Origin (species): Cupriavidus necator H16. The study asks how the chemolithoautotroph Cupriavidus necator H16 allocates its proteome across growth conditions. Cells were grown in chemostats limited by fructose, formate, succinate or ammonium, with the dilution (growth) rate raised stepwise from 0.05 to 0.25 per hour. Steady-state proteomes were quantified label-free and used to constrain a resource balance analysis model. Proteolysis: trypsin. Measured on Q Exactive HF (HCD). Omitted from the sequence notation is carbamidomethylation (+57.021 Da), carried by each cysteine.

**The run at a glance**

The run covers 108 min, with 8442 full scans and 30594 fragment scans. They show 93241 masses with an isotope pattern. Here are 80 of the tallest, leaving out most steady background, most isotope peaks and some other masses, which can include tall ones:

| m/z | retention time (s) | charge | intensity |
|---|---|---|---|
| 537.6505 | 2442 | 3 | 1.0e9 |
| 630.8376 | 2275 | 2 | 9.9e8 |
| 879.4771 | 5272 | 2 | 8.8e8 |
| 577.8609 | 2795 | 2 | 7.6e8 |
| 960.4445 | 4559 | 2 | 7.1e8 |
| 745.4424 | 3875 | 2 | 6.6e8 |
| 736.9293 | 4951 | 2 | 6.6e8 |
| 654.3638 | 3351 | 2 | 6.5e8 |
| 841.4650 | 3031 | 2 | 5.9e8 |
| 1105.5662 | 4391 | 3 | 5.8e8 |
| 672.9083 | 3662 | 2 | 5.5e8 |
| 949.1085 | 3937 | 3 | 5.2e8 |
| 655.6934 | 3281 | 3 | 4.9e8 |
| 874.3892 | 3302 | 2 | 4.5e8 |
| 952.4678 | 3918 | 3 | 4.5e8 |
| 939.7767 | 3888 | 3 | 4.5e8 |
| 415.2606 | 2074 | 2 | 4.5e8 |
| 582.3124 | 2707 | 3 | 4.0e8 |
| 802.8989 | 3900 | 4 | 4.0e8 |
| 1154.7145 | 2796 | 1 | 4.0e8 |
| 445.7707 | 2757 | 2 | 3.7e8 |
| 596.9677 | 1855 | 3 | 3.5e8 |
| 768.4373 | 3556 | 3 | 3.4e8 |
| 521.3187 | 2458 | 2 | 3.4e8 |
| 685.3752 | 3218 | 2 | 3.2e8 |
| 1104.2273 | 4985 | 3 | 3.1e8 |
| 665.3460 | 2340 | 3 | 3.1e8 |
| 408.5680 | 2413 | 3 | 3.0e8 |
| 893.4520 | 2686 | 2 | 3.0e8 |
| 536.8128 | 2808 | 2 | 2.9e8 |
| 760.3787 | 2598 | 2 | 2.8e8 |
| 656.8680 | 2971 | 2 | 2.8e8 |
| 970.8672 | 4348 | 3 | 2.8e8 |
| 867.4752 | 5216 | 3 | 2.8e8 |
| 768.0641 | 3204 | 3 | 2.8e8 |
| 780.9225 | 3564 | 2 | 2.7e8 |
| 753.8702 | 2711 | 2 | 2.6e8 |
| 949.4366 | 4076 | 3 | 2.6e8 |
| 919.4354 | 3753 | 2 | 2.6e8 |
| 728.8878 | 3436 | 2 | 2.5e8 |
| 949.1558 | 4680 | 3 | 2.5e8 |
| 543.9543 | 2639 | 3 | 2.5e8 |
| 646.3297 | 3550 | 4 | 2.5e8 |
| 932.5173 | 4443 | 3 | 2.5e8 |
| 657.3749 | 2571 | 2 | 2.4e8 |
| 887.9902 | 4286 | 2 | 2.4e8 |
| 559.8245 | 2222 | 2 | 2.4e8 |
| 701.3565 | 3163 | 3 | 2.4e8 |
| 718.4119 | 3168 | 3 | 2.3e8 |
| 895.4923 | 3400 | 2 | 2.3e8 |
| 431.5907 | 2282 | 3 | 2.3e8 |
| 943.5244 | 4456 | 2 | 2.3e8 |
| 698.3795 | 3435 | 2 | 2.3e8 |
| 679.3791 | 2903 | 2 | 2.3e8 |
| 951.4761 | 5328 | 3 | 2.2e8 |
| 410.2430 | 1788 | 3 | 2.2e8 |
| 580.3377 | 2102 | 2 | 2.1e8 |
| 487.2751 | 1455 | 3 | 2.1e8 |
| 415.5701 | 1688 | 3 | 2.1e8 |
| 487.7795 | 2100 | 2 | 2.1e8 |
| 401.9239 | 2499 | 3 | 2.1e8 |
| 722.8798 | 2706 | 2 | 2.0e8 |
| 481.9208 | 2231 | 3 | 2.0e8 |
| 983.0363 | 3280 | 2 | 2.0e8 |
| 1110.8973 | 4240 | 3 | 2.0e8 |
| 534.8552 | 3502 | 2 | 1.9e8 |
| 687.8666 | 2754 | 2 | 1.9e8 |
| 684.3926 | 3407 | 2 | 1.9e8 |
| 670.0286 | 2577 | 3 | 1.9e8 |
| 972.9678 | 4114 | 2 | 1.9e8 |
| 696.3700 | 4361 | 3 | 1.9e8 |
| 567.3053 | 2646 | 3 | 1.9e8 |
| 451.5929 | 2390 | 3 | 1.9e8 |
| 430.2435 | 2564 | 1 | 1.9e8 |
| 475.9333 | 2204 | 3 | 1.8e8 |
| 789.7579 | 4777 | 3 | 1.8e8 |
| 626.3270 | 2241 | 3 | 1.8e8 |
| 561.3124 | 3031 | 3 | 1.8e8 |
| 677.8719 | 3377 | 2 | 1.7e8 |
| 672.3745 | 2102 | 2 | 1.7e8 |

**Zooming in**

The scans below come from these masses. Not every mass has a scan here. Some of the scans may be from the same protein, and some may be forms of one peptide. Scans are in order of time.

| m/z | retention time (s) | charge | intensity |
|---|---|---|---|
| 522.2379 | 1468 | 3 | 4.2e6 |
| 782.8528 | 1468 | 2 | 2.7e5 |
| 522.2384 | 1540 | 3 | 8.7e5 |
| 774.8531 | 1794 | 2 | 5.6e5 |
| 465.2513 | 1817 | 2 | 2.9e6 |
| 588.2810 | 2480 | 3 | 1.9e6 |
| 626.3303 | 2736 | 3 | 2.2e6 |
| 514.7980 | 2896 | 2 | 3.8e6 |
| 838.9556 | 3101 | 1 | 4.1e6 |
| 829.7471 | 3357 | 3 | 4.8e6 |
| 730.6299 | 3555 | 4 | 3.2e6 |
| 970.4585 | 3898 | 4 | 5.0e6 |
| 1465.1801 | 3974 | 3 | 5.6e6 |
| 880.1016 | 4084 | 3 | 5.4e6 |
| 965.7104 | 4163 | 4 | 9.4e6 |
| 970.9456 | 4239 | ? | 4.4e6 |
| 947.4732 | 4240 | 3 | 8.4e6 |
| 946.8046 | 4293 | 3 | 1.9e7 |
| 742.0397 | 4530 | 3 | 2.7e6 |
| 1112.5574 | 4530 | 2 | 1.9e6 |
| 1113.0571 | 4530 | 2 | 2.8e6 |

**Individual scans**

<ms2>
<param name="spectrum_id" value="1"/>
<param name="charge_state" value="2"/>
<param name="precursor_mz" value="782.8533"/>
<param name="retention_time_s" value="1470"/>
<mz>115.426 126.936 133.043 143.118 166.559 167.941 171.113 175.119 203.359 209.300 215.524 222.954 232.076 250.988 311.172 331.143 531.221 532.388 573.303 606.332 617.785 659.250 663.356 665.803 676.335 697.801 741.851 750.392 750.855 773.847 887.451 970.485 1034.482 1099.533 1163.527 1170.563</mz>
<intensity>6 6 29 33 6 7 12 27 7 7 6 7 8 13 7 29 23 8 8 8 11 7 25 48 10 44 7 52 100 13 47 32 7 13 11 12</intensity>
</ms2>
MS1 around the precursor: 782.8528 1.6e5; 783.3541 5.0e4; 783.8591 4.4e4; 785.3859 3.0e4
Peptide candidates:
* AVCAEM(ox)HSGFGNLR	0.99
Source protein: Glutathione S-transferase (H16_A0252, Q0KF17)
Ion assignments:
ion	m/z
parent-CH4SO^2	750.855
y7	750.392
y12-CH4SO^2	665.803
y8	887.451
y12^2	697.801
a2	143.118
y9-CH4SO	970.485
imm(C(cam))	133.043
b3	331.143
y1	175.119
y6	663.356
b5	531.221
parent-H2O^2	773.847
y10-CH4SO	1099.533
y11-CH4SO	1170.563
b2	171.113
y11^2	617.785
y10	1163.527
y5	606.332
internal-CA	232.076
y9	1034.482

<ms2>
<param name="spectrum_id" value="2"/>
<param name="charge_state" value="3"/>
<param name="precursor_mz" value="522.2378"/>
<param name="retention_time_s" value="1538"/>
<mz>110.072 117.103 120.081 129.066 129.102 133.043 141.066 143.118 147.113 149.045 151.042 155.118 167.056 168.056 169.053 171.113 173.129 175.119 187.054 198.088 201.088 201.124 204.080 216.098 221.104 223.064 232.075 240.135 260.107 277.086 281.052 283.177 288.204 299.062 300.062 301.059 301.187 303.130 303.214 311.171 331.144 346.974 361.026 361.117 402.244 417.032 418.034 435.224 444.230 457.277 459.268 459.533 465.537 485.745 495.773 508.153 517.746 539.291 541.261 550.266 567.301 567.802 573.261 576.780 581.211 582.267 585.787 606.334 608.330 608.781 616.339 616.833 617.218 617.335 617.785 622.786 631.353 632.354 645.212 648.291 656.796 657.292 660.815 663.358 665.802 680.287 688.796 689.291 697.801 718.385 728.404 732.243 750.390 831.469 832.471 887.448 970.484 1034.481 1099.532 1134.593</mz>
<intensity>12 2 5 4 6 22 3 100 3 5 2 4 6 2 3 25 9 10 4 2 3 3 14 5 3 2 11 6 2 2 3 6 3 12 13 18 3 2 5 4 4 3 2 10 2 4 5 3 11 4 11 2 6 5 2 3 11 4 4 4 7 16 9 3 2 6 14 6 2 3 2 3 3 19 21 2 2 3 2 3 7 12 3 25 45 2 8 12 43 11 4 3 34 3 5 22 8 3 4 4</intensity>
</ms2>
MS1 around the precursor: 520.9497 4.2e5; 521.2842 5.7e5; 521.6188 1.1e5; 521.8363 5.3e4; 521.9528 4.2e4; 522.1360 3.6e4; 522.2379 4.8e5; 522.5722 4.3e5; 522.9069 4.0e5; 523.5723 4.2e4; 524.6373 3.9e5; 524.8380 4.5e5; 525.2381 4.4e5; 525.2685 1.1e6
The same neutral mass as scan 1, at another charge. Recurring here: that scan's y1, y5, y6, y7, y8, y9, y11^2 and y12^2.
Peptide candidates:
* AVCAEM(ox)HSGFGNLR	0.99
Source protein: Glutathione S-transferase (H16_A0252, Q0KF17)
Ion assignments:
ion	m/z
a2	143.118
y12-CH4SO^2	665.802
y12^2	697.801
y7	750.390
b2	171.113
y6	663.358
imm(C(cam))	133.043
y8	887.448
y11^2	617.785
internal-CA-CO	204.080
y11-CH4SO^2	585.787
imm(H)	110.072
y12-NH3^2	689.291
y8^2	444.230
internal-CA	232.075
y9^2	517.746
y4	459.268
internal-CAE	361.117
y1	175.119
y10-H2O^2	573.261
y12-H2O^2	688.796
y9-CH4SO	970.484
y10^2	582.267
y12^3	465.537
y5	606.334
y9-CH4SO^2	485.745
imm(F)	120.081
y10-CH4SO	1099.532
b3	331.144
y10-CH4SO^2	550.266
y9	1034.481
y11-H2O^2	608.781
internal-AE	201.088
internal-CAEM(ox)	508.153
y8-H2O^2	435.224
y2	288.204
internal-VC	260.107
y3	402.244
internal-EM(ox)	277.086

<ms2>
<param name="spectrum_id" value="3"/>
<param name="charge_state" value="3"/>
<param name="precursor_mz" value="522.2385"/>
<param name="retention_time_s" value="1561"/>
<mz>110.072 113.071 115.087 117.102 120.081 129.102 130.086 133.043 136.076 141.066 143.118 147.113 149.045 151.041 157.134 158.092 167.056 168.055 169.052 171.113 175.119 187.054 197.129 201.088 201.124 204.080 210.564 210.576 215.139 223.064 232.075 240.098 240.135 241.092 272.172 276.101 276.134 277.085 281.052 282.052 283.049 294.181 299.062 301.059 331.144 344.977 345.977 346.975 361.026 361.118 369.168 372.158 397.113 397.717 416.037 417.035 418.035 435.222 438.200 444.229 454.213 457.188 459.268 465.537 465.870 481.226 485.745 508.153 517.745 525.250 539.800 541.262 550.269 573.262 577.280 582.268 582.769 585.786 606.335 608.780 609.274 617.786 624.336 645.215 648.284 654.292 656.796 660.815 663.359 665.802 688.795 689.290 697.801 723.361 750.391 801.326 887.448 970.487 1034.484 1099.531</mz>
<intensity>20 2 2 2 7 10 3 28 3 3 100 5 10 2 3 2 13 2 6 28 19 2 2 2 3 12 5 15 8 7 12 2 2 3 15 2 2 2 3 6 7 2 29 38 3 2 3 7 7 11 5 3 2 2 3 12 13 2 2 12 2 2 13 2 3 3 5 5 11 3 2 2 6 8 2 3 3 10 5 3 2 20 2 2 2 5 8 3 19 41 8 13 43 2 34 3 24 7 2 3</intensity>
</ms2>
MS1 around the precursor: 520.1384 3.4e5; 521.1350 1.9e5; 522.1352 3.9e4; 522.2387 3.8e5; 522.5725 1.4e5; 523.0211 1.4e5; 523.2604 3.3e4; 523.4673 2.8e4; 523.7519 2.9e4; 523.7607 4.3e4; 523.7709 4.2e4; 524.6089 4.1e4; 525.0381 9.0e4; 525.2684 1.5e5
The same neutral mass as scan 1, in a different charge state, but 2 min later. Shared peaks include that scan's y1, y5, y6, y7, y8, y9, y11^2 and y12^2.
Peptide candidates:
* AVCAEM(ox)HSGFGNLR	0.99
Source protein: Glutathione S-transferase (H16_A0252, Q0KF17)
Ion assignments:
ion	m/z
a2	143.118
y12^2	697.801
y12-CH4SO^2	665.802
y7	750.391
imm(C(cam))	133.043
b2	171.113
y8	887.448
y11^2	617.786
imm(H)	110.072
y1	175.119
y6	663.359
y12-NH3^2	689.290
y4	459.268
y8^2	444.229
internal-CA	232.075
internal-CA-CO	204.080
internal-CAE	361.118
y9^2	517.745
y11-CH4SO^2	585.786
y12-H2O^2	688.795
y10-H2O^2	573.262
imm(F)	120.081
y9-CH4SO	970.487
y10-CH4SO^2	550.269
y9-CH4SO^2	485.745
y5	606.335
internal-CAEM(ox)	508.153
y10^2 13C	582.769
y10-CH4SO	1099.531
y12^3 13C	465.870
y10^2	582.268
y11-H2O^2	608.780
b3	331.144
internal-AE	201.088
internal-EM(ox)	277.085
y12^3	465.537
y9	1034.484
y11-NH3^2	609.274
y1-NH3	158.092
y8-H2O^2	435.222

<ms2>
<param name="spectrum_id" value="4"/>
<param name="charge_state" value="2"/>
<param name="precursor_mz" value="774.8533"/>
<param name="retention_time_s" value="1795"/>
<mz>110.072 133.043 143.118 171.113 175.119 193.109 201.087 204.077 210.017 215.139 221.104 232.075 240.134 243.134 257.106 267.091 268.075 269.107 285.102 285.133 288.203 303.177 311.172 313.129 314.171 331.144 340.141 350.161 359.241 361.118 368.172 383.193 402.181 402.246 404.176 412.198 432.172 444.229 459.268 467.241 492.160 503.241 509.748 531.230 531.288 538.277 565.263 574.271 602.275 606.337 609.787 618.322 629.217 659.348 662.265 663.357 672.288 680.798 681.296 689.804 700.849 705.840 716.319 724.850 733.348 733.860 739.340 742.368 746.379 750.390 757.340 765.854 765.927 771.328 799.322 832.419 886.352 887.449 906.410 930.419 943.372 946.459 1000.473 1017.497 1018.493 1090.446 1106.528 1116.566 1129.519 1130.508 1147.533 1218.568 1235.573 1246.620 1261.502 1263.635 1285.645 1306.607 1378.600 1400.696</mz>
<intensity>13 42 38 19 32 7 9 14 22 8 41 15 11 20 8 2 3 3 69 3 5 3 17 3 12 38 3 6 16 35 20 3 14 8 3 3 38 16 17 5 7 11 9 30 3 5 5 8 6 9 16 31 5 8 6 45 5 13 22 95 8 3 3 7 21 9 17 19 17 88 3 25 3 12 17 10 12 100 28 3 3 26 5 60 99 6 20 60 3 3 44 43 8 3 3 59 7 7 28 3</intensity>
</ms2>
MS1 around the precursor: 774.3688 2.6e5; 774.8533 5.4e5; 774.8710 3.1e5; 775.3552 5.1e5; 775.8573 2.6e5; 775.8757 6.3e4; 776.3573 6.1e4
Compared with scan 2, the neutral mass is about 16.00 Da lighter. Shared peaks include scan 2's y2, y3, y4, y5, y6, y7, y8 and y8^2. Moved by the same mass, divided by the ion's charge: that scan's y9 to 1018.493, y9^2 to 509.748, y10^2 to 574.271, y11^2 to 609.787, y12^2 to 689.804.
Peptide candidates:
* AVCAEMHSGFGNLR	0.99
Source protein: Glutathione S-transferase (H16_A0252, Q0KF17)
Ion assignments:
ion	m/z
y8	887.449
y9	1018.493
y12^2	689.804
y7	750.390
y6	663.357
y10	1147.533
y11	1218.568
imm(C(cam))	133.043
b3	331.144
a2	143.118
internal-CAE	361.118
y1	175.119
y12	1378.600
parent-H2O^2	765.854
y12-NH3^2	681.296
b2	171.113
y4	459.268
b7	799.322
y13^2	739.340
y8^2	444.229
y11^2	609.787
internal-CA	232.075
b4	402.181
imm(H)	110.072
y12-H2O^2	680.798
b8	886.352
a7	771.328
internal-AE	201.087
y5	606.337
y9^2	509.748
y3	402.246
y10^2	574.271
internal-CAEM	492.160
b10	1090.446
b6	662.265
y10-H2O^2	565.263
y2	288.203
y9-H2O	1000.473
b3-H2O	313.129
y10-H2O	1129.519
y10-NH3	1130.508
b12	1261.502
b9	943.372
internal-MH	269.107
Probable second peptide in the scan: LEAESLCSGAEVQR, 2+, precursor 774.87. Ions: b2 243.134, y2 303.177, b3 314.171, y4 531.288, y6 659.348, y7 746.379, y8 906.410, y10 1106.528, y11 1235.573, y12 1306.607

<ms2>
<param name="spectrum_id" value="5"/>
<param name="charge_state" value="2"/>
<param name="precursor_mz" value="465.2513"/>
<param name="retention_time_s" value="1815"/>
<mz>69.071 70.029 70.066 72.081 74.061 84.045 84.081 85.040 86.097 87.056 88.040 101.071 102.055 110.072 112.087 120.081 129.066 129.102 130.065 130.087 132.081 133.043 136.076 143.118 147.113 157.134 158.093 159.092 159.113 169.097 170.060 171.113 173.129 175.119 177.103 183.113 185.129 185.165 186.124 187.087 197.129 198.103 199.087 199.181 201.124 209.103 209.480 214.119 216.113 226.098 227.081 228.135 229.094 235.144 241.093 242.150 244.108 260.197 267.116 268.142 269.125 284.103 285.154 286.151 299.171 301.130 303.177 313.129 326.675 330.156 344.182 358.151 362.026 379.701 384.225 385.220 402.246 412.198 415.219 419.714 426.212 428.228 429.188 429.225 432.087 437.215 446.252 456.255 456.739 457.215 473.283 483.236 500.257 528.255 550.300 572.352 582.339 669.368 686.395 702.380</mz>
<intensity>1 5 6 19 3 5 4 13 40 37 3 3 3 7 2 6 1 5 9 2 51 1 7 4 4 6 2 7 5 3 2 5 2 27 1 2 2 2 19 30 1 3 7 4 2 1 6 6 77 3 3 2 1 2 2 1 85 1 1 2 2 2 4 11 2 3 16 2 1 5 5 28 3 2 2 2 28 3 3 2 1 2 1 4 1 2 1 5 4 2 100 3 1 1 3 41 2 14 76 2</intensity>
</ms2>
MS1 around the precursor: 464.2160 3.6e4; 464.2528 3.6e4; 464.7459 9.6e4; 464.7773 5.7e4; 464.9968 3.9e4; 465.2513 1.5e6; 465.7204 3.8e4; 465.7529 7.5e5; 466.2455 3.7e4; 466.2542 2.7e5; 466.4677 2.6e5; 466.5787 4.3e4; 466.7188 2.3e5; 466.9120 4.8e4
Peptide candidates:
* GWNVAVQR	0.99
Source protein: Glutathione S-transferase (H16_A0252, Q0KF17)
Ion assignments:
ion	m/z
y4	473.283
b2	244.108
a2	216.113
y6	686.395
y5	572.352
imm(N)	87.056
y3	402.246
b3	358.151
y1	175.119
imm(V)	72.081
internal-NV-CO	186.124
y2	303.177
y6-NH3	669.368
y2-NH3	286.151
imm(W)	159.092
internal-NV	214.119
a3	330.156
internal-VA	171.113
imm(Q-NH3)	84.045
y4-NH3	456.255
internal-NVA	285.154
parent-NH3^2	456.739
a4	429.225
internal-VA-CO	143.118
imm(Q)	101.071
internal-WN	301.130
b2-H2O	226.098
y3-NH3	385.220
b4	457.215
y7-NH3^2	428.228
internal-VQ	228.135
y1-NH3	158.093
internal-NVAV	384.225
internal-AVQ	299.171
imm(R-NH3)	112.087
b5	528.255

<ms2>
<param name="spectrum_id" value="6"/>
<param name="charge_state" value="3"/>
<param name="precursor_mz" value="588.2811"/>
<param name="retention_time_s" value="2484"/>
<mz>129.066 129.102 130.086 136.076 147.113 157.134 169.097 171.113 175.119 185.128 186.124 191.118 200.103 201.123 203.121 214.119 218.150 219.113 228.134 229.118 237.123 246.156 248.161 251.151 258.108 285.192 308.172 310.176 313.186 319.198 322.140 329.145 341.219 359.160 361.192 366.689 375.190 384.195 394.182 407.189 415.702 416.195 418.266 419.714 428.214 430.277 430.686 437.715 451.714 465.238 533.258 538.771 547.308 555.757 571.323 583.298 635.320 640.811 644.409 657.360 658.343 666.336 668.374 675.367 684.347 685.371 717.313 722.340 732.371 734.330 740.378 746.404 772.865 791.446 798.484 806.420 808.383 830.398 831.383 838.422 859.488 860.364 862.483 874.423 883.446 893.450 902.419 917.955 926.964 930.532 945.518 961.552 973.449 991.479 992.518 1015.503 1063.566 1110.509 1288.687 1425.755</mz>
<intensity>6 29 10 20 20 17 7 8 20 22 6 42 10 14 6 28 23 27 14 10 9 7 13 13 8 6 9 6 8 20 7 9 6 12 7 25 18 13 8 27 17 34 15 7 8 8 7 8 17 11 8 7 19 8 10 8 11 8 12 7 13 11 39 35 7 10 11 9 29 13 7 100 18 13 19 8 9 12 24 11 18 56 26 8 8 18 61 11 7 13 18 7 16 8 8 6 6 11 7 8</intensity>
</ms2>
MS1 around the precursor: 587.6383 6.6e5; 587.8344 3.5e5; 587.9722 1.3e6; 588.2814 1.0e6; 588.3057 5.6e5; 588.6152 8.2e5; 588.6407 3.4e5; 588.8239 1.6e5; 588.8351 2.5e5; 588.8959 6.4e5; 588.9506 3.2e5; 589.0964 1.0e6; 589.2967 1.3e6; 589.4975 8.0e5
Peptide candidates:
* FATYGIHLPDDAEDAK	0.99
Source protein: Glutathione S-transferase (H16_A0252, Q0KF17)
Ion assignments:
ion	m/z
y8	860.364
a2	191.118
y1-H2O	129.102
b2	219.113
y2	218.150
y1	147.113
imm(Y)	136.076
y14^2	772.865
y9	973.449
y2-NH3	201.123
b6-H2O	635.320
y10	1110.509
y1-NH3	130.086
y15^2	808.383
y13^2	722.340
internal-GIH	308.172
y10^2	555.757
y12^2	640.811
y5	533.258
y8^2	430.686
internal-TYG	322.140
Probable second peptide in the scan: AGLHGFTM(ox)ALAQEVATK, 3+, precursor 587.64. Ions: b2 129.066, y2 248.161, y3 319.198, y4 418.266, y5 547.308, b6 583.298, y6 675.367, b7 684.347, y7 746.404, b8 831.383, y8 859.488, b9 902.419, y9 930.532, b10 1015.503

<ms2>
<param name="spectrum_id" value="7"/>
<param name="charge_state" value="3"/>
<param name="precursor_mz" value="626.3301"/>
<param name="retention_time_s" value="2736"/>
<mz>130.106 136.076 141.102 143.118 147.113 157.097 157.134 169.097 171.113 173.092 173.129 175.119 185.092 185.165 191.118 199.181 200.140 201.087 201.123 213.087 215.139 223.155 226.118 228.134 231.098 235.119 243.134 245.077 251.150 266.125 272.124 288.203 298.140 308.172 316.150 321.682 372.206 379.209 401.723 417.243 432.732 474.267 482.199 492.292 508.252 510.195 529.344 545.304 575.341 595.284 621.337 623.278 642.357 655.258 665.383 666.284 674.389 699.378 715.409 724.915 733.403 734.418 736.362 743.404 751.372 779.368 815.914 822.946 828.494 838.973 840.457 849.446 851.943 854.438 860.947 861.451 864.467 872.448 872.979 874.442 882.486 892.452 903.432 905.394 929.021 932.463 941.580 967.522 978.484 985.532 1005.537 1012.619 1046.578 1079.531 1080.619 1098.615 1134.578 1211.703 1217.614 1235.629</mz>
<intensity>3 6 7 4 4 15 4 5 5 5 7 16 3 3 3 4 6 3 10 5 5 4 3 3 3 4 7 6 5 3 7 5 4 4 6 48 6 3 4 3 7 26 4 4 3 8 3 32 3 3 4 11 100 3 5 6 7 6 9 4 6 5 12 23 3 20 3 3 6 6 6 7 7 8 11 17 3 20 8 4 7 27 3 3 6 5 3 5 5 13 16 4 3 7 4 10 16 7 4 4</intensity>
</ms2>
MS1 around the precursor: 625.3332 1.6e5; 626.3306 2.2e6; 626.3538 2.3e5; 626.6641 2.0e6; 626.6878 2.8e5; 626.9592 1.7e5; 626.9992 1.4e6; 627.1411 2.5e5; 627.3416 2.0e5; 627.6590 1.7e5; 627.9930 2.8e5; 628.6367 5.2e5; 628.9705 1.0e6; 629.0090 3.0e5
Peptide candidates:
* GVDEAGHLLLETPAGLER	0.99
Source protein: biotin--[biotin carboxyl-carrier protein] ligase (birA, Q0KFD4)
Ion assignments:
ion	m/z
y6	642.357
y6^2	321.682
y5	545.304
b9	892.452
y4	474.267
y7	743.404
y8	872.448
b8	779.368
y16^2 13C	861.451
y1	175.119
b10	1005.537
b11	1134.578
b2	157.097
y9	985.532
y16^2	860.947
y10	1098.615
y8-H2O	854.438
internal-PA-CO	141.102
internal-LE	243.134
b17^2	851.943
b3	272.124
y11	1211.703
b7	666.284
internal-DE	245.077
y7^2	372.206
internal-EA-CO	173.092
internal-GL	171.113
internal-HL	251.150
internal-PA	169.097
internal-ET-H2O	213.087
internal-LE-CO	215.139
y9-H2O	967.522
b12	1235.629
b9-H2O	874.442
internal-GHL	308.172
internal-GL-CO	143.118
internal-HL-CO	223.155
b12-H2O	1217.614
internal-PAG	226.118
internal-AGHL	379.209
internal-EA	201.087
a8	751.372
internal-AGH	266.125
y3	417.243
internal-ET	231.098

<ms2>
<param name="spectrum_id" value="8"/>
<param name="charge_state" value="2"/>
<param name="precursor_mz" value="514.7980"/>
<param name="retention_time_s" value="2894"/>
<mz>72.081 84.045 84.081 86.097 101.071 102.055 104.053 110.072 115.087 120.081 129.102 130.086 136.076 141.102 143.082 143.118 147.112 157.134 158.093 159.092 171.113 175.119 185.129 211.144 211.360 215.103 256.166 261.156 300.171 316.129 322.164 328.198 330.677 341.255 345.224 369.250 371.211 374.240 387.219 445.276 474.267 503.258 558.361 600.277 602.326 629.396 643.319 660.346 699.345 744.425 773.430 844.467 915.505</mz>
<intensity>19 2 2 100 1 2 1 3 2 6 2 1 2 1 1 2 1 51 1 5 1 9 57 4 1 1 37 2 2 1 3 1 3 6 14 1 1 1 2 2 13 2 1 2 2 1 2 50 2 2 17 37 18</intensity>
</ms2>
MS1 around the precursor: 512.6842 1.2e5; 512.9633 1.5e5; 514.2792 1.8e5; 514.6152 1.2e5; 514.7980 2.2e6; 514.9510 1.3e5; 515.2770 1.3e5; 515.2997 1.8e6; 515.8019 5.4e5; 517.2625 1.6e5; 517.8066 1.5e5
Peptide candidates:
* IAAIWEGLR	0.99
Source protein: Glutathione S-transferase (H16_A0252, Q0KF17)
Ion assignments:
ion	m/z
imm(L/I)	86.097
b2	185.129
a2	157.134
y5	660.346
y7	844.467
b3	256.166
y8	915.505
y6	773.430
y3	345.224
y4	474.267
y1	175.119
a4	341.255
imm(W)	159.092
y5-NH3^2	322.164
y5^2	330.677
imm(E-H2O)	84.045
imm(E)	102.055
y5-NH3	643.319
internal-IW	300.171
y6^2	387.219
internal-GL-CO	143.118
internal-AA-CO	115.087
y3-NH3	328.198
internal-WE	316.129
b4	369.250
internal-GL	171.113
y1-NH3	158.093
internal-AA	143.082
internal-AIW	371.211

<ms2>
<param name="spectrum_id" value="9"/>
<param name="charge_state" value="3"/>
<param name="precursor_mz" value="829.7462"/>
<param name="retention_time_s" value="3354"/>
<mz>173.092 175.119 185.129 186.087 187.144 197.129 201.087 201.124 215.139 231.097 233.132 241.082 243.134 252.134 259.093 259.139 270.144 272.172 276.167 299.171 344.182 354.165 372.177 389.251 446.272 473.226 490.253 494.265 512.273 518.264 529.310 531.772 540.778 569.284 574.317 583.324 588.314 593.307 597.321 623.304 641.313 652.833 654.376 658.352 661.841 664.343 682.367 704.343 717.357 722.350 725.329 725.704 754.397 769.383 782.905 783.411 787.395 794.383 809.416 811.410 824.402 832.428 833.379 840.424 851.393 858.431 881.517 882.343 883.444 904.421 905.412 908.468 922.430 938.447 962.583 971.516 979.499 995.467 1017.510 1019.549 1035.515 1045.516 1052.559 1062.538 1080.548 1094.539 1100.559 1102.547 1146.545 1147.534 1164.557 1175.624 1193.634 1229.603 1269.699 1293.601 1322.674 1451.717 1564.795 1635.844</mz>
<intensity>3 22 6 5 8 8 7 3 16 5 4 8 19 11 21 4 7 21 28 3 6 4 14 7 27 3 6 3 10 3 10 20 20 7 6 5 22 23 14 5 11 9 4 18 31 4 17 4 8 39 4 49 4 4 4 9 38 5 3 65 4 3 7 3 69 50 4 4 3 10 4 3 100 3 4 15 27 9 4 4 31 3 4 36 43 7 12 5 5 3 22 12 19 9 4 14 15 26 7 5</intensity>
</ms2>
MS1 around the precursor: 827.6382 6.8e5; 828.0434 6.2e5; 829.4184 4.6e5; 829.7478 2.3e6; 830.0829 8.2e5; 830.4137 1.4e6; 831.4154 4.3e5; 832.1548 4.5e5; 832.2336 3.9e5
Peptide candidates:
* FGLNHIEPATLEELAEEM(ox)GLTR picked at isotope +1	0.90
Source protein: RNA polymerase sigma factor RpoS (rpoS, Q0K953)
Ion assignments:
ion	m/z
y8	922.430
y7	851.393
b7	811.410
y8-CH4SO	858.431
b10	1080.548
y6	722.350
y7-CH4SO	787.395
b10-H2O	1062.538
y9	1035.515
b12^2	661.841
y2	276.167
y4	446.272
b9	979.499
b13	1451.717
y5	593.307
y10	1164.557
b11-H2O^2	588.314
y1	175.119
internal-EE	259.093
b10^2	540.778
b10-H2O^2	531.772
internal-IE	243.134
b11	1193.634
y6-CH4SO	658.352
b6	682.367
internal-TL	215.139
y9-CH4SO	971.516
b12	1322.674
internal-LEE	372.177
b11^2	597.321
y11	1293.601
b11-H2O	1175.624
y10-CH4SO	1100.559
internal-PATLEE	641.313
internal-PAT-H2O	252.134
internal-PATLE	512.273
y5-CH4SO	529.310
y8-H2O	904.421
b12-H2O^2	652.833
y11-CH4SO	1229.603
a7	783.411
internal-TL-H2O	197.129
internal-EE-H2O	241.082
b13-H2O^2	717.357
internal-TL-CO	187.144
b5	569.284
internal-PAT	270.144
y7-H2O	833.379
b14	1564.795
internal-AE	201.087
y3	389.251
internal-TLE	344.182
internal-LA	185.129
b9^2	490.253
y10-H2O	1146.545
b7-NH3	794.383
internal-EE-CO	231.097
b15	1635.844
internal-LEE-H2O	354.165
a10	1052.559
b14^2	782.905
y2-NH3	259.139
a6	654.376
y8-NH3	905.412
y6-H2O	704.343
y9-H2O	1017.510
internal-AT	173.092
b8	908.468
b15-H2O^2	809.416
y10-NH3	1147.534
y9^2	518.264
internal-TLEE	473.226

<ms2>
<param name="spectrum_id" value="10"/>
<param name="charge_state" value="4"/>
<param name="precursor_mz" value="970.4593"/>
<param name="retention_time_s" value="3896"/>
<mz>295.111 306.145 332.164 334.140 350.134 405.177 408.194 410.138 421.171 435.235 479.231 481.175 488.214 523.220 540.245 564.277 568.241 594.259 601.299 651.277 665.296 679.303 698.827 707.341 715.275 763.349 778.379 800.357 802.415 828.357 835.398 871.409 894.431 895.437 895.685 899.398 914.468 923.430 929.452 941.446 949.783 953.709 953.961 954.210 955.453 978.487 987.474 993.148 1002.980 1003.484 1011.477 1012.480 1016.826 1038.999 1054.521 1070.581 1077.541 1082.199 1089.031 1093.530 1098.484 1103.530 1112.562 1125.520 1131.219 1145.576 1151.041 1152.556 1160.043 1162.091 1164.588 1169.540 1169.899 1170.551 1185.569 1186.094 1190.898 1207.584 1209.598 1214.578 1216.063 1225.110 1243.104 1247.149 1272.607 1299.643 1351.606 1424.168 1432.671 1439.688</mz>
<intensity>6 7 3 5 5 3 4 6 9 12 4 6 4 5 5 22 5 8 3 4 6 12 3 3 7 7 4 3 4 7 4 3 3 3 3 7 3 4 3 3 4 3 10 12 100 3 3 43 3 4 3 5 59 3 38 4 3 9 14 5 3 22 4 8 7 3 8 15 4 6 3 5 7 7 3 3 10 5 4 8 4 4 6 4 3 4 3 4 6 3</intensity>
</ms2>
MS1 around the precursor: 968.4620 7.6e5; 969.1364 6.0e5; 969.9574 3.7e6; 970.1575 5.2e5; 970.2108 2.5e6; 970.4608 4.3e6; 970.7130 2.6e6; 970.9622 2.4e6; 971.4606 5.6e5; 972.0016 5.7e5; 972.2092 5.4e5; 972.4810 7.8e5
Peptide candidates:
* AYADFM(ox)LALPAMQEWIAGAREERDFLADDEPYR picked at isotope +2	0.98
Source protein: Glutathione S-transferase (H16_A0252, Q0KF17) (or a close relative)
Ion assignments:
ion	m/z
b20-NH3^2	1103.530
y4	564.277
y5	679.303
parent-CH4SO^4 13C	954.210
y3	435.235
parent-CH4SO^4	953.961
b4	421.171
y9	1125.520
y12^2	763.349
b3	306.145
b6	715.275
b7	828.357
b8	899.398
internal-DFM(ox)	410.138
internal-ADFM(ox)	481.175
b9	1012.480
a5	540.245
b5	568.241
internal-YAD	350.134
internal-ADF	334.140
internal-DFM(ox)L	523.220
internal-FM(ox)L	408.194
b8-CH4SO	835.398
y23^3	923.430
y24-H2O^2	1424.168
b6-CH4SO	651.277
internal-FM(ox)LA	479.231
internal-M(ox)LA	332.164
y15^2	941.446
y11^2	698.827

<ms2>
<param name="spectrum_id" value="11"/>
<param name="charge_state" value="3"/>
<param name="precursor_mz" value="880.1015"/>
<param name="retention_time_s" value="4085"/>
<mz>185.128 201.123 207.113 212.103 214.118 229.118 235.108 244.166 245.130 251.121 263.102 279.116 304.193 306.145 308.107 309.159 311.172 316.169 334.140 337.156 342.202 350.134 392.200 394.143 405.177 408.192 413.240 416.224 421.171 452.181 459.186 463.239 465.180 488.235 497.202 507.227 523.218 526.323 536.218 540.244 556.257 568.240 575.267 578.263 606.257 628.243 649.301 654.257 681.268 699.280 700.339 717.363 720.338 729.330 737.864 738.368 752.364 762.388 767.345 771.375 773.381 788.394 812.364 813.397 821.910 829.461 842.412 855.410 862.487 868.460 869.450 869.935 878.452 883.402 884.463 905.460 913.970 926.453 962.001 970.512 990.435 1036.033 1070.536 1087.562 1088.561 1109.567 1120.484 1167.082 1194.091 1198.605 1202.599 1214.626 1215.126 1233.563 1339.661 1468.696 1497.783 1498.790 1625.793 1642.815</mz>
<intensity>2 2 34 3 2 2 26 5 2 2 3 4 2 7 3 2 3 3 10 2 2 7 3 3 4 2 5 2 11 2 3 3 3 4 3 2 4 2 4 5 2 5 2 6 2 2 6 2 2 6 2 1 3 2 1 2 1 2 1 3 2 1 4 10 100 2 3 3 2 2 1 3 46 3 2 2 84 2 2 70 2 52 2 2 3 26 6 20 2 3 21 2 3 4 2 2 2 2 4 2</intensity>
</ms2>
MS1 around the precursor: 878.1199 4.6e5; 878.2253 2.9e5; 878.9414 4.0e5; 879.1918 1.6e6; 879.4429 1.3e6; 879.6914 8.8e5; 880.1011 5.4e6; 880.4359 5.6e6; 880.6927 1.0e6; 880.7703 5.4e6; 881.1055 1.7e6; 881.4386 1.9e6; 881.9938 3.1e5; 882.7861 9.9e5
Peptide candidates:
* AYADFMLALPAMQQWIAGAREER	0.99
Source protein: Glutathione S-transferase (H16_A0252, Q0KF17)
Ion assignments:
ion	m/z
y14^2	821.910
y16^2	913.970
y17^2	970.512
y18^2	1036.033
y15^2	878.452
a2	207.113
y19^2	1109.567
b2	235.108
y21^2	1202.599
y20^2	1167.082
b4	421.171
y14-NH3^2	813.397
internal-ADF	334.140
internal-YAD	350.134
b3	306.145
b6	699.280
a5	540.244
b5	568.240
y14-NH3	1625.793
internal-FM	279.116
b7	812.364
internal-ADFM	465.180
internal-DF	263.102
internal-FML	392.200
internal-MLA	316.169
internal-DFM	394.143
b8	883.402
y7-NH3	771.375
internal-FMLA	463.239
a8	855.410
internal-YADF	497.202
y15-NH3^2	869.935
y10-NH3	1198.605
internal-LA	185.128
internal-DFML	507.227
y9-NH3	1070.536
y14	1642.815
y16-NH3^2	905.460
internal-ML	245.130
y13^2	773.381
internal-FM-CO	251.121
internal-PAMQQ	556.257
y17-NH3^2	962.001
b6-H2O	681.268
y9	1087.562
y12^2 13C	738.368
y21-NH3^2	1194.091
y8-NH3	884.463
y6-NH3	700.339
y7	788.394
y12^2	737.864
y15-H2O^2	869.450
y6	717.363
Probable second peptide in the scan: DIIAILGMDELSPEDK, 2+, precursor 879.94. Ions: b2 229.118, b3 342.202, b4 413.240, y4 488.235, b5 526.323, y5 575.267, y10 1120.484, y11 1233.563

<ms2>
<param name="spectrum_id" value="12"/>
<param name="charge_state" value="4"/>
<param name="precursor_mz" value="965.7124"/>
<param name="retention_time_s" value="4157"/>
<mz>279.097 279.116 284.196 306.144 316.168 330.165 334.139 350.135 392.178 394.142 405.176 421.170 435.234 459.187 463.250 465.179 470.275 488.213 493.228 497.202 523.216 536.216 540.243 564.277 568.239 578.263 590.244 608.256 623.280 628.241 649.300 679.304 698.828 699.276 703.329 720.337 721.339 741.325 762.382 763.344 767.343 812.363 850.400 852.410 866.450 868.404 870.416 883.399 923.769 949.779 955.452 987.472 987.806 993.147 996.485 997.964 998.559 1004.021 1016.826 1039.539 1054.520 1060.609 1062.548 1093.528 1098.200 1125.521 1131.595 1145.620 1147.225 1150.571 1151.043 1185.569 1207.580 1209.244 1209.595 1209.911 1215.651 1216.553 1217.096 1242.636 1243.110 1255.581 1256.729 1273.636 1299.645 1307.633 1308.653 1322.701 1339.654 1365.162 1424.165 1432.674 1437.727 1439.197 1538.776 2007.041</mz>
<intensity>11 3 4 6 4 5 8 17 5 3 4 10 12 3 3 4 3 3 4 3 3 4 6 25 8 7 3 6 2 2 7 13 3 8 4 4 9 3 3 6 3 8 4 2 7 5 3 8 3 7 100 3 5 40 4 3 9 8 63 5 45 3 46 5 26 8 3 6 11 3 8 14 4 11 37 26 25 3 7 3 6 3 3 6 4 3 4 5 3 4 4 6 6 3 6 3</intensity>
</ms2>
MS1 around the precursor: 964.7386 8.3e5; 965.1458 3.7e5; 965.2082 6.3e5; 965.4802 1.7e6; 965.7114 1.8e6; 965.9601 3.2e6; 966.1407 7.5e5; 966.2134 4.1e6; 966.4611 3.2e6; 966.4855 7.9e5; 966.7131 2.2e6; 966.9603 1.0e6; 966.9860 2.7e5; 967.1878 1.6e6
Against scan 11, this peptide measures about 1221.54 Da heavier. Recurring here: that scan's b3, b4, b5, b6, b7 and b8. Moved by the same mass, divided by the ion's charge: that scan's y14^2 to 1432.674 (y24^2 here).
Peptide candidates:
* AYADFMLALPAMQQWIAGAREERDFLADDEPYR	0.90
Source protein: Glutathione S-transferase (H16_A0252, Q0KF17)
Ion assignments:
ion	m/z
y24^3	955.452
y26^3	1016.826
y27^3	1054.520
y25^3	993.147
y28^3	1098.200
y4	564.277
internal-YAD	350.135
y30^3	1185.569
y5	679.304
y3	435.234
y29^3	1147.225
y31^3	1209.244
b4	421.170
b8	883.399
b7	812.363
y9	1125.521
b5	568.239
internal-ADF	334.139
b6	699.276
y24^2	1432.674
b3	306.144
y12^2	763.344
a5	540.243
b10	1093.528
y24-NH3^2	1424.165
b9	996.485
internal-ADFM	465.179
internal-MLA	316.168
internal-DFM	394.142
internal-FM	279.116
y11^2	698.828
internal-YADF	497.202

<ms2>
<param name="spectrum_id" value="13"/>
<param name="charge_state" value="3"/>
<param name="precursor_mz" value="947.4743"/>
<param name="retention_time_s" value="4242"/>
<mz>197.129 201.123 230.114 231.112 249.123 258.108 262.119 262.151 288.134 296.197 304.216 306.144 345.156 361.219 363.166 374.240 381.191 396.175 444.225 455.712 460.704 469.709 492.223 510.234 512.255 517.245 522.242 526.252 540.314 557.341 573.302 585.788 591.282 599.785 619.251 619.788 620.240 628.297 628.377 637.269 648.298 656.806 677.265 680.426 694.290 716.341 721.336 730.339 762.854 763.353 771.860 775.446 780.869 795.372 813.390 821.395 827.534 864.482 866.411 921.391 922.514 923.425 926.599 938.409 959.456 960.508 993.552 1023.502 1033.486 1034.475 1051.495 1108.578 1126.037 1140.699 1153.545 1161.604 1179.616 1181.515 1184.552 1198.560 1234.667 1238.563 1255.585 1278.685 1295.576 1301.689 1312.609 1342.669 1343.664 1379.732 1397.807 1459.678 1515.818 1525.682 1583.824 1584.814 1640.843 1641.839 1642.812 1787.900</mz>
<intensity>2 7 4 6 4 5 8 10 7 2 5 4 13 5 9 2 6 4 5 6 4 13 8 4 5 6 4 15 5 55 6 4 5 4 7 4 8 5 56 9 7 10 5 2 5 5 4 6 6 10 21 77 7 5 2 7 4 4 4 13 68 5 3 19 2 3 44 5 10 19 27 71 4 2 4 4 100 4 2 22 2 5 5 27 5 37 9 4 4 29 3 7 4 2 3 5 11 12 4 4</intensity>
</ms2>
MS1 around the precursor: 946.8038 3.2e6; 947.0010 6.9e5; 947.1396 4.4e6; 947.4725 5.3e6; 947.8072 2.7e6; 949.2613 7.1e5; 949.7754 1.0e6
Peptide candidates:
* QQHGAN(deam)GPFLFGGFTVADAFFAPVVSR picked at isotope +2	0.85
* none of these	0.15
Source protein: Glutathione S-transferase (H16_A0252, Q0KF17)
Ion assignments:
ion	m/z
y11	1179.616
y7	775.446
y10	1108.578
y8	922.514
y6	628.377
y5	557.341
y9	993.552
y13	1379.732
y12	1278.685
b10	1051.495
b11	1198.560
b15-H2O^2	771.860
b10-NH3	1034.475
b9	938.409
b10^2	526.252
b9^2	469.709
b9-NH3	921.391
y16 13C	1641.839
y16	1640.843
y2	262.151
b10-H2O	1033.486
b13^2	656.806
b13	1312.609
b6	637.269
internal-GGFT	363.166
b6-NH3	620.240
internal-FGG	262.119
b13-NH3^2	648.298
b15^2	780.869
b14	1459.678
b16-H2O^2	821.395
internal-GFT-H2O	288.134
internal-TV	201.123
internal-FT-H2O	231.112
b10-H2O^2	517.245
b14^2	730.339
y3	361.219
b12	1255.585
b12-NH3	1238.563
b13-NH3	1295.576
b12^2	628.297
internal-ADA	258.108
y5-NH3	540.314
b7	694.290
a10	1023.502
b18^2	923.425
b7-NH3	677.265
b12-NH3^2	619.788
b11^2	599.785
y17	1787.900
b14-H2O^2	721.336
b9-H2O^2	460.704
b5	522.242
internal-GFT	306.144
b8^2	396.175
y11-H2O	1161.604
internal-FT	249.123
y15	1583.824
internal-PVV	296.197
internal-PV	197.129

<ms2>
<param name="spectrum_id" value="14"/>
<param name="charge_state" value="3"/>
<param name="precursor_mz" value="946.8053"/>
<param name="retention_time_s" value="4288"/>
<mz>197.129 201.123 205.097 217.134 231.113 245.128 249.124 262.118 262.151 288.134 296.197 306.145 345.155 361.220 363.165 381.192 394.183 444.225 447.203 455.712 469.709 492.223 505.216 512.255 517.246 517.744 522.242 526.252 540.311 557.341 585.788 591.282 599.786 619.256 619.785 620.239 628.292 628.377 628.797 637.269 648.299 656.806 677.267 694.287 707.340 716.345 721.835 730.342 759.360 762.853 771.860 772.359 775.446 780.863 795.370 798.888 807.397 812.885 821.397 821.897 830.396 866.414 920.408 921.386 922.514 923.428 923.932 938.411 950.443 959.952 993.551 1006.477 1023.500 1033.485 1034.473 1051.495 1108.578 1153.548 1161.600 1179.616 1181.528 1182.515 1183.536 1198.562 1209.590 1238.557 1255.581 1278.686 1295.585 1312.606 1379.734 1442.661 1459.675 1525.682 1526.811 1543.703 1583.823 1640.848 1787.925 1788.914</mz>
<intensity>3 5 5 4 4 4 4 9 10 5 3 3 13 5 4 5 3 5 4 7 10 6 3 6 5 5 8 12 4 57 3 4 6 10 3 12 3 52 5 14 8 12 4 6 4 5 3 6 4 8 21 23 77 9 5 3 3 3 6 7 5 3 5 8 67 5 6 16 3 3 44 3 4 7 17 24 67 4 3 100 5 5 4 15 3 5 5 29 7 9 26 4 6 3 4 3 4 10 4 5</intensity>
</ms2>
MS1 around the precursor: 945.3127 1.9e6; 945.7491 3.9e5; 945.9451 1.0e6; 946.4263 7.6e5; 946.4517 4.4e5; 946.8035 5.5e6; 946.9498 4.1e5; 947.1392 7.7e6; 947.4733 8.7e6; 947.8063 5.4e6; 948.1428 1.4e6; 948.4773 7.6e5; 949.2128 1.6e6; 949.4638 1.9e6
Peptide candidates:
* QQHGAN(deam)GPFLFGGFTVADAFFAPVVSR	0.98
Source protein: Glutathione S-transferase (H16_A0252, Q0KF17)
Ion assignments:
ion	m/z
y11	1179.616
y7	775.446
y8	922.514
y10	1108.578
y5	557.341
y6	628.377
y9	993.551
y12	1278.686
y13	1379.734
b10	1051.495
b15-H2O^2 13C	772.359
b15-H2O^2	771.860
b10-NH3	1034.473
b9	938.411
b11	1198.562
b6	637.269
b6-NH3	620.239
b10^2	526.252
b13^2	656.806
y2	262.151
y16	1640.848
b9^2	469.709
b6-H2O	619.256
b15^2	780.863
b13	1312.606
internal-FGG	262.118
b9-NH3	921.386
b5	522.242
b13-NH3^2	648.299
b10-H2O	1033.485
b16-H2O^2 13C	821.897
b13-NH3	1295.585
b7	694.287
b18^2 13C	923.932
b11^2	599.786
b16-H2O^2	821.397
b14	1459.675
b14^2	730.342
y3	361.220
b12-NH3	1238.557
internal-TV	201.123
b12	1255.581
b12^2 13C	628.797
internal-GFT-H2O	288.134
b11-NH3	1181.528
b16^2	830.396
b18^2	923.428
internal-FG	205.097
b9-H2O	920.408
b10-H2O^2 13C	517.744
b10-H2O^2	517.246
y17 13C	1788.914
b7-NH3	677.267
y15	1583.823
internal-GGFT	363.165
internal-FT-H2O	231.113
internal-PF	245.128
internal-PF-CO	217.134
y5-NH3	540.311
b14-NH3	1442.661
y14	1526.811
internal-FT	249.124
a10	1023.500
y17	1787.925
b12^2	628.292
b3	394.183
internal-PV	197.129
b15-NH3	1543.703
internal-GFT	306.145
b5-NH3	505.216
internal-PVV	296.197
b12-NH3^2	619.785
y11-H2O	1161.600
b19-NH3^2	950.443

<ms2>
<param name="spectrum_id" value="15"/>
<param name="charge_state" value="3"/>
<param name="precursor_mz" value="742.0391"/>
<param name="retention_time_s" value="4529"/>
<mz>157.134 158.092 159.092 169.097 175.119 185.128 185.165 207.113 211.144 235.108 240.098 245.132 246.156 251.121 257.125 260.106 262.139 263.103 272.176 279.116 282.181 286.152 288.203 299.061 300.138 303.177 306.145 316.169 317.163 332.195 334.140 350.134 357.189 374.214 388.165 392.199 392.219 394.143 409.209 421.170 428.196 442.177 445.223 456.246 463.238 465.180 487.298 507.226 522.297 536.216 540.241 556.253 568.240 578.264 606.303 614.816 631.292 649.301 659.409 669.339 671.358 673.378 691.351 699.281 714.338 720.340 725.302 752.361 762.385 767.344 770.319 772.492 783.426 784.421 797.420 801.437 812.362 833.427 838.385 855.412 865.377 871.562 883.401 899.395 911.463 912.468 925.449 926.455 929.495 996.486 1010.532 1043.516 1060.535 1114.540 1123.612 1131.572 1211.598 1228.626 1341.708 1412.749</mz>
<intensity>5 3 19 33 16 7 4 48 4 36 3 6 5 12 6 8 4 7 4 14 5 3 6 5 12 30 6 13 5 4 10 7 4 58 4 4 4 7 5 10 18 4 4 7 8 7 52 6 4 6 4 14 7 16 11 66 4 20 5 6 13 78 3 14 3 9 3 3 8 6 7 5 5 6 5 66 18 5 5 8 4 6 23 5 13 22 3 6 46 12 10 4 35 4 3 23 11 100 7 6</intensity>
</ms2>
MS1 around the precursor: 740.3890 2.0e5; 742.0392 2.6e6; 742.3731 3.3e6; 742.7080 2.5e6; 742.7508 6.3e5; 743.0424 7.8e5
Relative to scan 11, this peptide measures about 414.19 Da lighter. The peaks in common include scan 11's b2, b3, b4, b5, b6, b7 and b8. Moved by the same mass, divided by the ion's charge: that scan's y6 to 303.177 (y3 here), y7 to 374.214 (y4 here), y9 to 673.378 (y6 here), y14 to 1228.626 (y11 here), y14^2 to 614.816 (y11^2 here).
Peptide candidates:
* AYADFMLALPAMQQWIAGAR	0.99
Source protein: Glutathione S-transferase (H16_A0252, Q0KF17)
Ion assignments:
ion	m/z
y11	1228.626
y6	673.378
y11^2	614.816
y7	801.437
y4	374.214
y5	487.298
a2	207.113
y8	929.495
b2	235.108
y9	1060.535
internal-PA	169.097
y3	303.177
b8	883.401
y10	1131.572
y8-NH3	912.468
imm(W)	159.092
internal-PAMQ	428.196
b7	812.362
y1	175.119
b6	699.281
internal-PAMQQ	556.253
y12^2	671.358
internal-MLA	316.169
internal-PAM	300.138
b9	996.486
y11-NH3^2	606.303
y11-NH3	1211.598
internal-ADF	334.140
b4	421.170
internal-MQ	260.106
a8	855.412
internal-FMLA	463.238
internal-YAD	350.134
internal-ADFM	465.180
y12	1341.708
internal-LA	185.128
b5	568.240
internal-DF	263.103
internal-DFM	394.143
internal-ML	245.132
y13	1412.749
b3	306.145
internal-DFML	507.226
internal-QQ	257.125
y2	246.156
internal-LA-CO	157.134
internal-ALP	282.181
a5	540.241
y10-NH3	1114.540
internal-FML	392.199
internal-LP	211.144
y4-NH3	357.189
internal-MQQ	388.165
y9-NH3	1043.516
y1-NH3	158.092
y3-NH3	286.152
Probable second peptide in the scan: MFYITDAGMALVNFQLFDK, 3+, precursor 742.03. Ions: y2 262.139, b2 279.116, y3 409.209, b3 442.177, y6 797.420, b8 899.395, y7 911.463, y8 1010.532, y9 1123.612

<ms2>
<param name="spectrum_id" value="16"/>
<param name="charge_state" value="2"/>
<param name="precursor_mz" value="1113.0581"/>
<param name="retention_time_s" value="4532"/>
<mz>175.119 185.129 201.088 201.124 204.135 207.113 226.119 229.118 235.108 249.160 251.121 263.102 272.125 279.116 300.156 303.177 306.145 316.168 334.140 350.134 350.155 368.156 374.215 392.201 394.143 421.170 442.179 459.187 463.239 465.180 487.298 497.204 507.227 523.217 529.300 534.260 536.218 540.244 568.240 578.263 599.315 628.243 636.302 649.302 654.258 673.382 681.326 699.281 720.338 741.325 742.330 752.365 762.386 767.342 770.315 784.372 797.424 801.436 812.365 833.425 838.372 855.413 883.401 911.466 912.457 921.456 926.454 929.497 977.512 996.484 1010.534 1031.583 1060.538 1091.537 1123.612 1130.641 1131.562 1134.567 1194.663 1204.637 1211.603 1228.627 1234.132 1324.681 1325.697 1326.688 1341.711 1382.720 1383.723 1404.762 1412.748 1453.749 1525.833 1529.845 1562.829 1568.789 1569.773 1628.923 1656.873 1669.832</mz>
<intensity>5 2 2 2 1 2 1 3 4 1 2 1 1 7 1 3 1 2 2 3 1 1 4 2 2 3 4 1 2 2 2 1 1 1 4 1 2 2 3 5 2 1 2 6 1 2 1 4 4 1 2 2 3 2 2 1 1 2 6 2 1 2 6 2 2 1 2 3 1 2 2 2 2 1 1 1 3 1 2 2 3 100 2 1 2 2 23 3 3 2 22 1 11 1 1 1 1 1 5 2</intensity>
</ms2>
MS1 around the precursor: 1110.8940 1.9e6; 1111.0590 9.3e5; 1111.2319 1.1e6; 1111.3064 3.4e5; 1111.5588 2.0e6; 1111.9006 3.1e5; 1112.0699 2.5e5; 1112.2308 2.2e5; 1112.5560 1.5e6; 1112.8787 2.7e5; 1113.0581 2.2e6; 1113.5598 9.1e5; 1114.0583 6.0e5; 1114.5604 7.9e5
Peptide candidates:
* AYADFMLALPAMQQWIAGAR picked at isotope +1	0.99
Source protein: Glutathione S-transferase (H16_A0252, Q0KF17)
Ion assignments:
ion	m/z
y11	1228.627
y12	1341.711
y13	1412.748
y14	1525.833
internal-FM	279.116
b7	812.365
b8	883.401
y15	1656.873
y1	175.119
b6	699.281
b2	235.108
y4	374.215
b4	421.170
b5	568.240
internal-YAD	350.134
y11-NH3	1211.603
y8	929.497
y3	303.177
internal-FM-CO	251.121
internal-ADF	334.140
a5	540.244
internal-FMLA	463.239
internal-DFM	394.143
a2	207.113
a8	855.413
y9	1060.538
internal-MLA	316.168
internal-FML	392.201
internal-PAMQQW	742.330
y7	801.436
internal-ADFM	465.180
y6	673.382
y5	487.298
b9	996.484
internal-LA	185.129
internal-DF	263.102
internal-DFML	507.227
a7	784.372
internal-YADF	497.204
b3	306.145
y12-NH3	1324.681

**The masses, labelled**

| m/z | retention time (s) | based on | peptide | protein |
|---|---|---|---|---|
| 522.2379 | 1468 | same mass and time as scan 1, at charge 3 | AVCAEM(ox)HSGFGNLR | Glutathione S-transferase (Q0KF17) |
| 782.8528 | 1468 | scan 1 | AVCAEM(ox)HSGFGNLR | Glutathione S-transferase (Q0KF17) |
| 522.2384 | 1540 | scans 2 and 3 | AVCAEM(ox)HSGFGNLR | Glutathione S-transferase (Q0KF17) |
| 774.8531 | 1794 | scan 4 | AVCAEMHSGFGNLR | Glutathione S-transferase (Q0KF17) |
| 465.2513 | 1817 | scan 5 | GWNVAVQR | Glutathione S-transferase (Q0KF17) |
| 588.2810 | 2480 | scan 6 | FATYGIHLPDDAEDAK | Glutathione S-transferase (Q0KF17) |
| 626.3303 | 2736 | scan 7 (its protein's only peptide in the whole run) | GVDEAGHLLLETPAGLER | birA (rests on one peptide) |
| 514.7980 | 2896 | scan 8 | IAAIWEGLR | Glutathione S-transferase (Q0KF17) |
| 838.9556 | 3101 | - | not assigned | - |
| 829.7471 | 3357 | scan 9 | FGLNHIEPATLEELAEEM(ox)GLTR picked at isotope +1 | rpoS |
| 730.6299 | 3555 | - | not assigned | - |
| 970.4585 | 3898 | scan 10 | AYADFM(ox)LALPAMQEWIAGAREERDFLADDEPYR picked at isotope +2 | Glutathione S-transferase (Q0KF17) (or a close relative) |
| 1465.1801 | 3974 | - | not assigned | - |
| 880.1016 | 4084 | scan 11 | AYADFMLALPAMQQWIAGAREER | Glutathione S-transferase (Q0KF17) |
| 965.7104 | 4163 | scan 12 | AYADFMLALPAMQQWIAGAREERDFLADDEPYR | Glutathione S-transferase (Q0KF17) |
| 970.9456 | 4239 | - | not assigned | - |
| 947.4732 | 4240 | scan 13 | QQHGAN(deam)GPFLFGGFTVADAFFAPVVSR picked at isotope +2 | Glutathione S-transferase (Q0KF17) |
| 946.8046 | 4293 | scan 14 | QQHGAN(deam)GPFLFGGFTVADAFFAPVVSR | Glutathione S-transferase (Q0KF17) |
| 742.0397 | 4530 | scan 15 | AYADFMLALPAMQQWIAGAR | Glutathione S-transferase (Q0KF17) |
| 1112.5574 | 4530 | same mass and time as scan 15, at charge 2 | AYADFMLALPAMQQWIAGAR | Glutathione S-transferase (Q0KF17) |
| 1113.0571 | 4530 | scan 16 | AYADFMLALPAMQQWIAGAR picked at isotope +1 | Glutathione S-transferase (Q0KF17) |

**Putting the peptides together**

- Scans 1, 2, 3, 4, 5, 6, 8, 10, 11, 12, 13, 14, 15 and 16: 9 peptides of Glutathione S-transferase (H16_A0252, Q0KF17). These scans cover residues 95-108, 123-130 and 135-219 of its 232 residues. 1 of the peptides could also come from a close relative.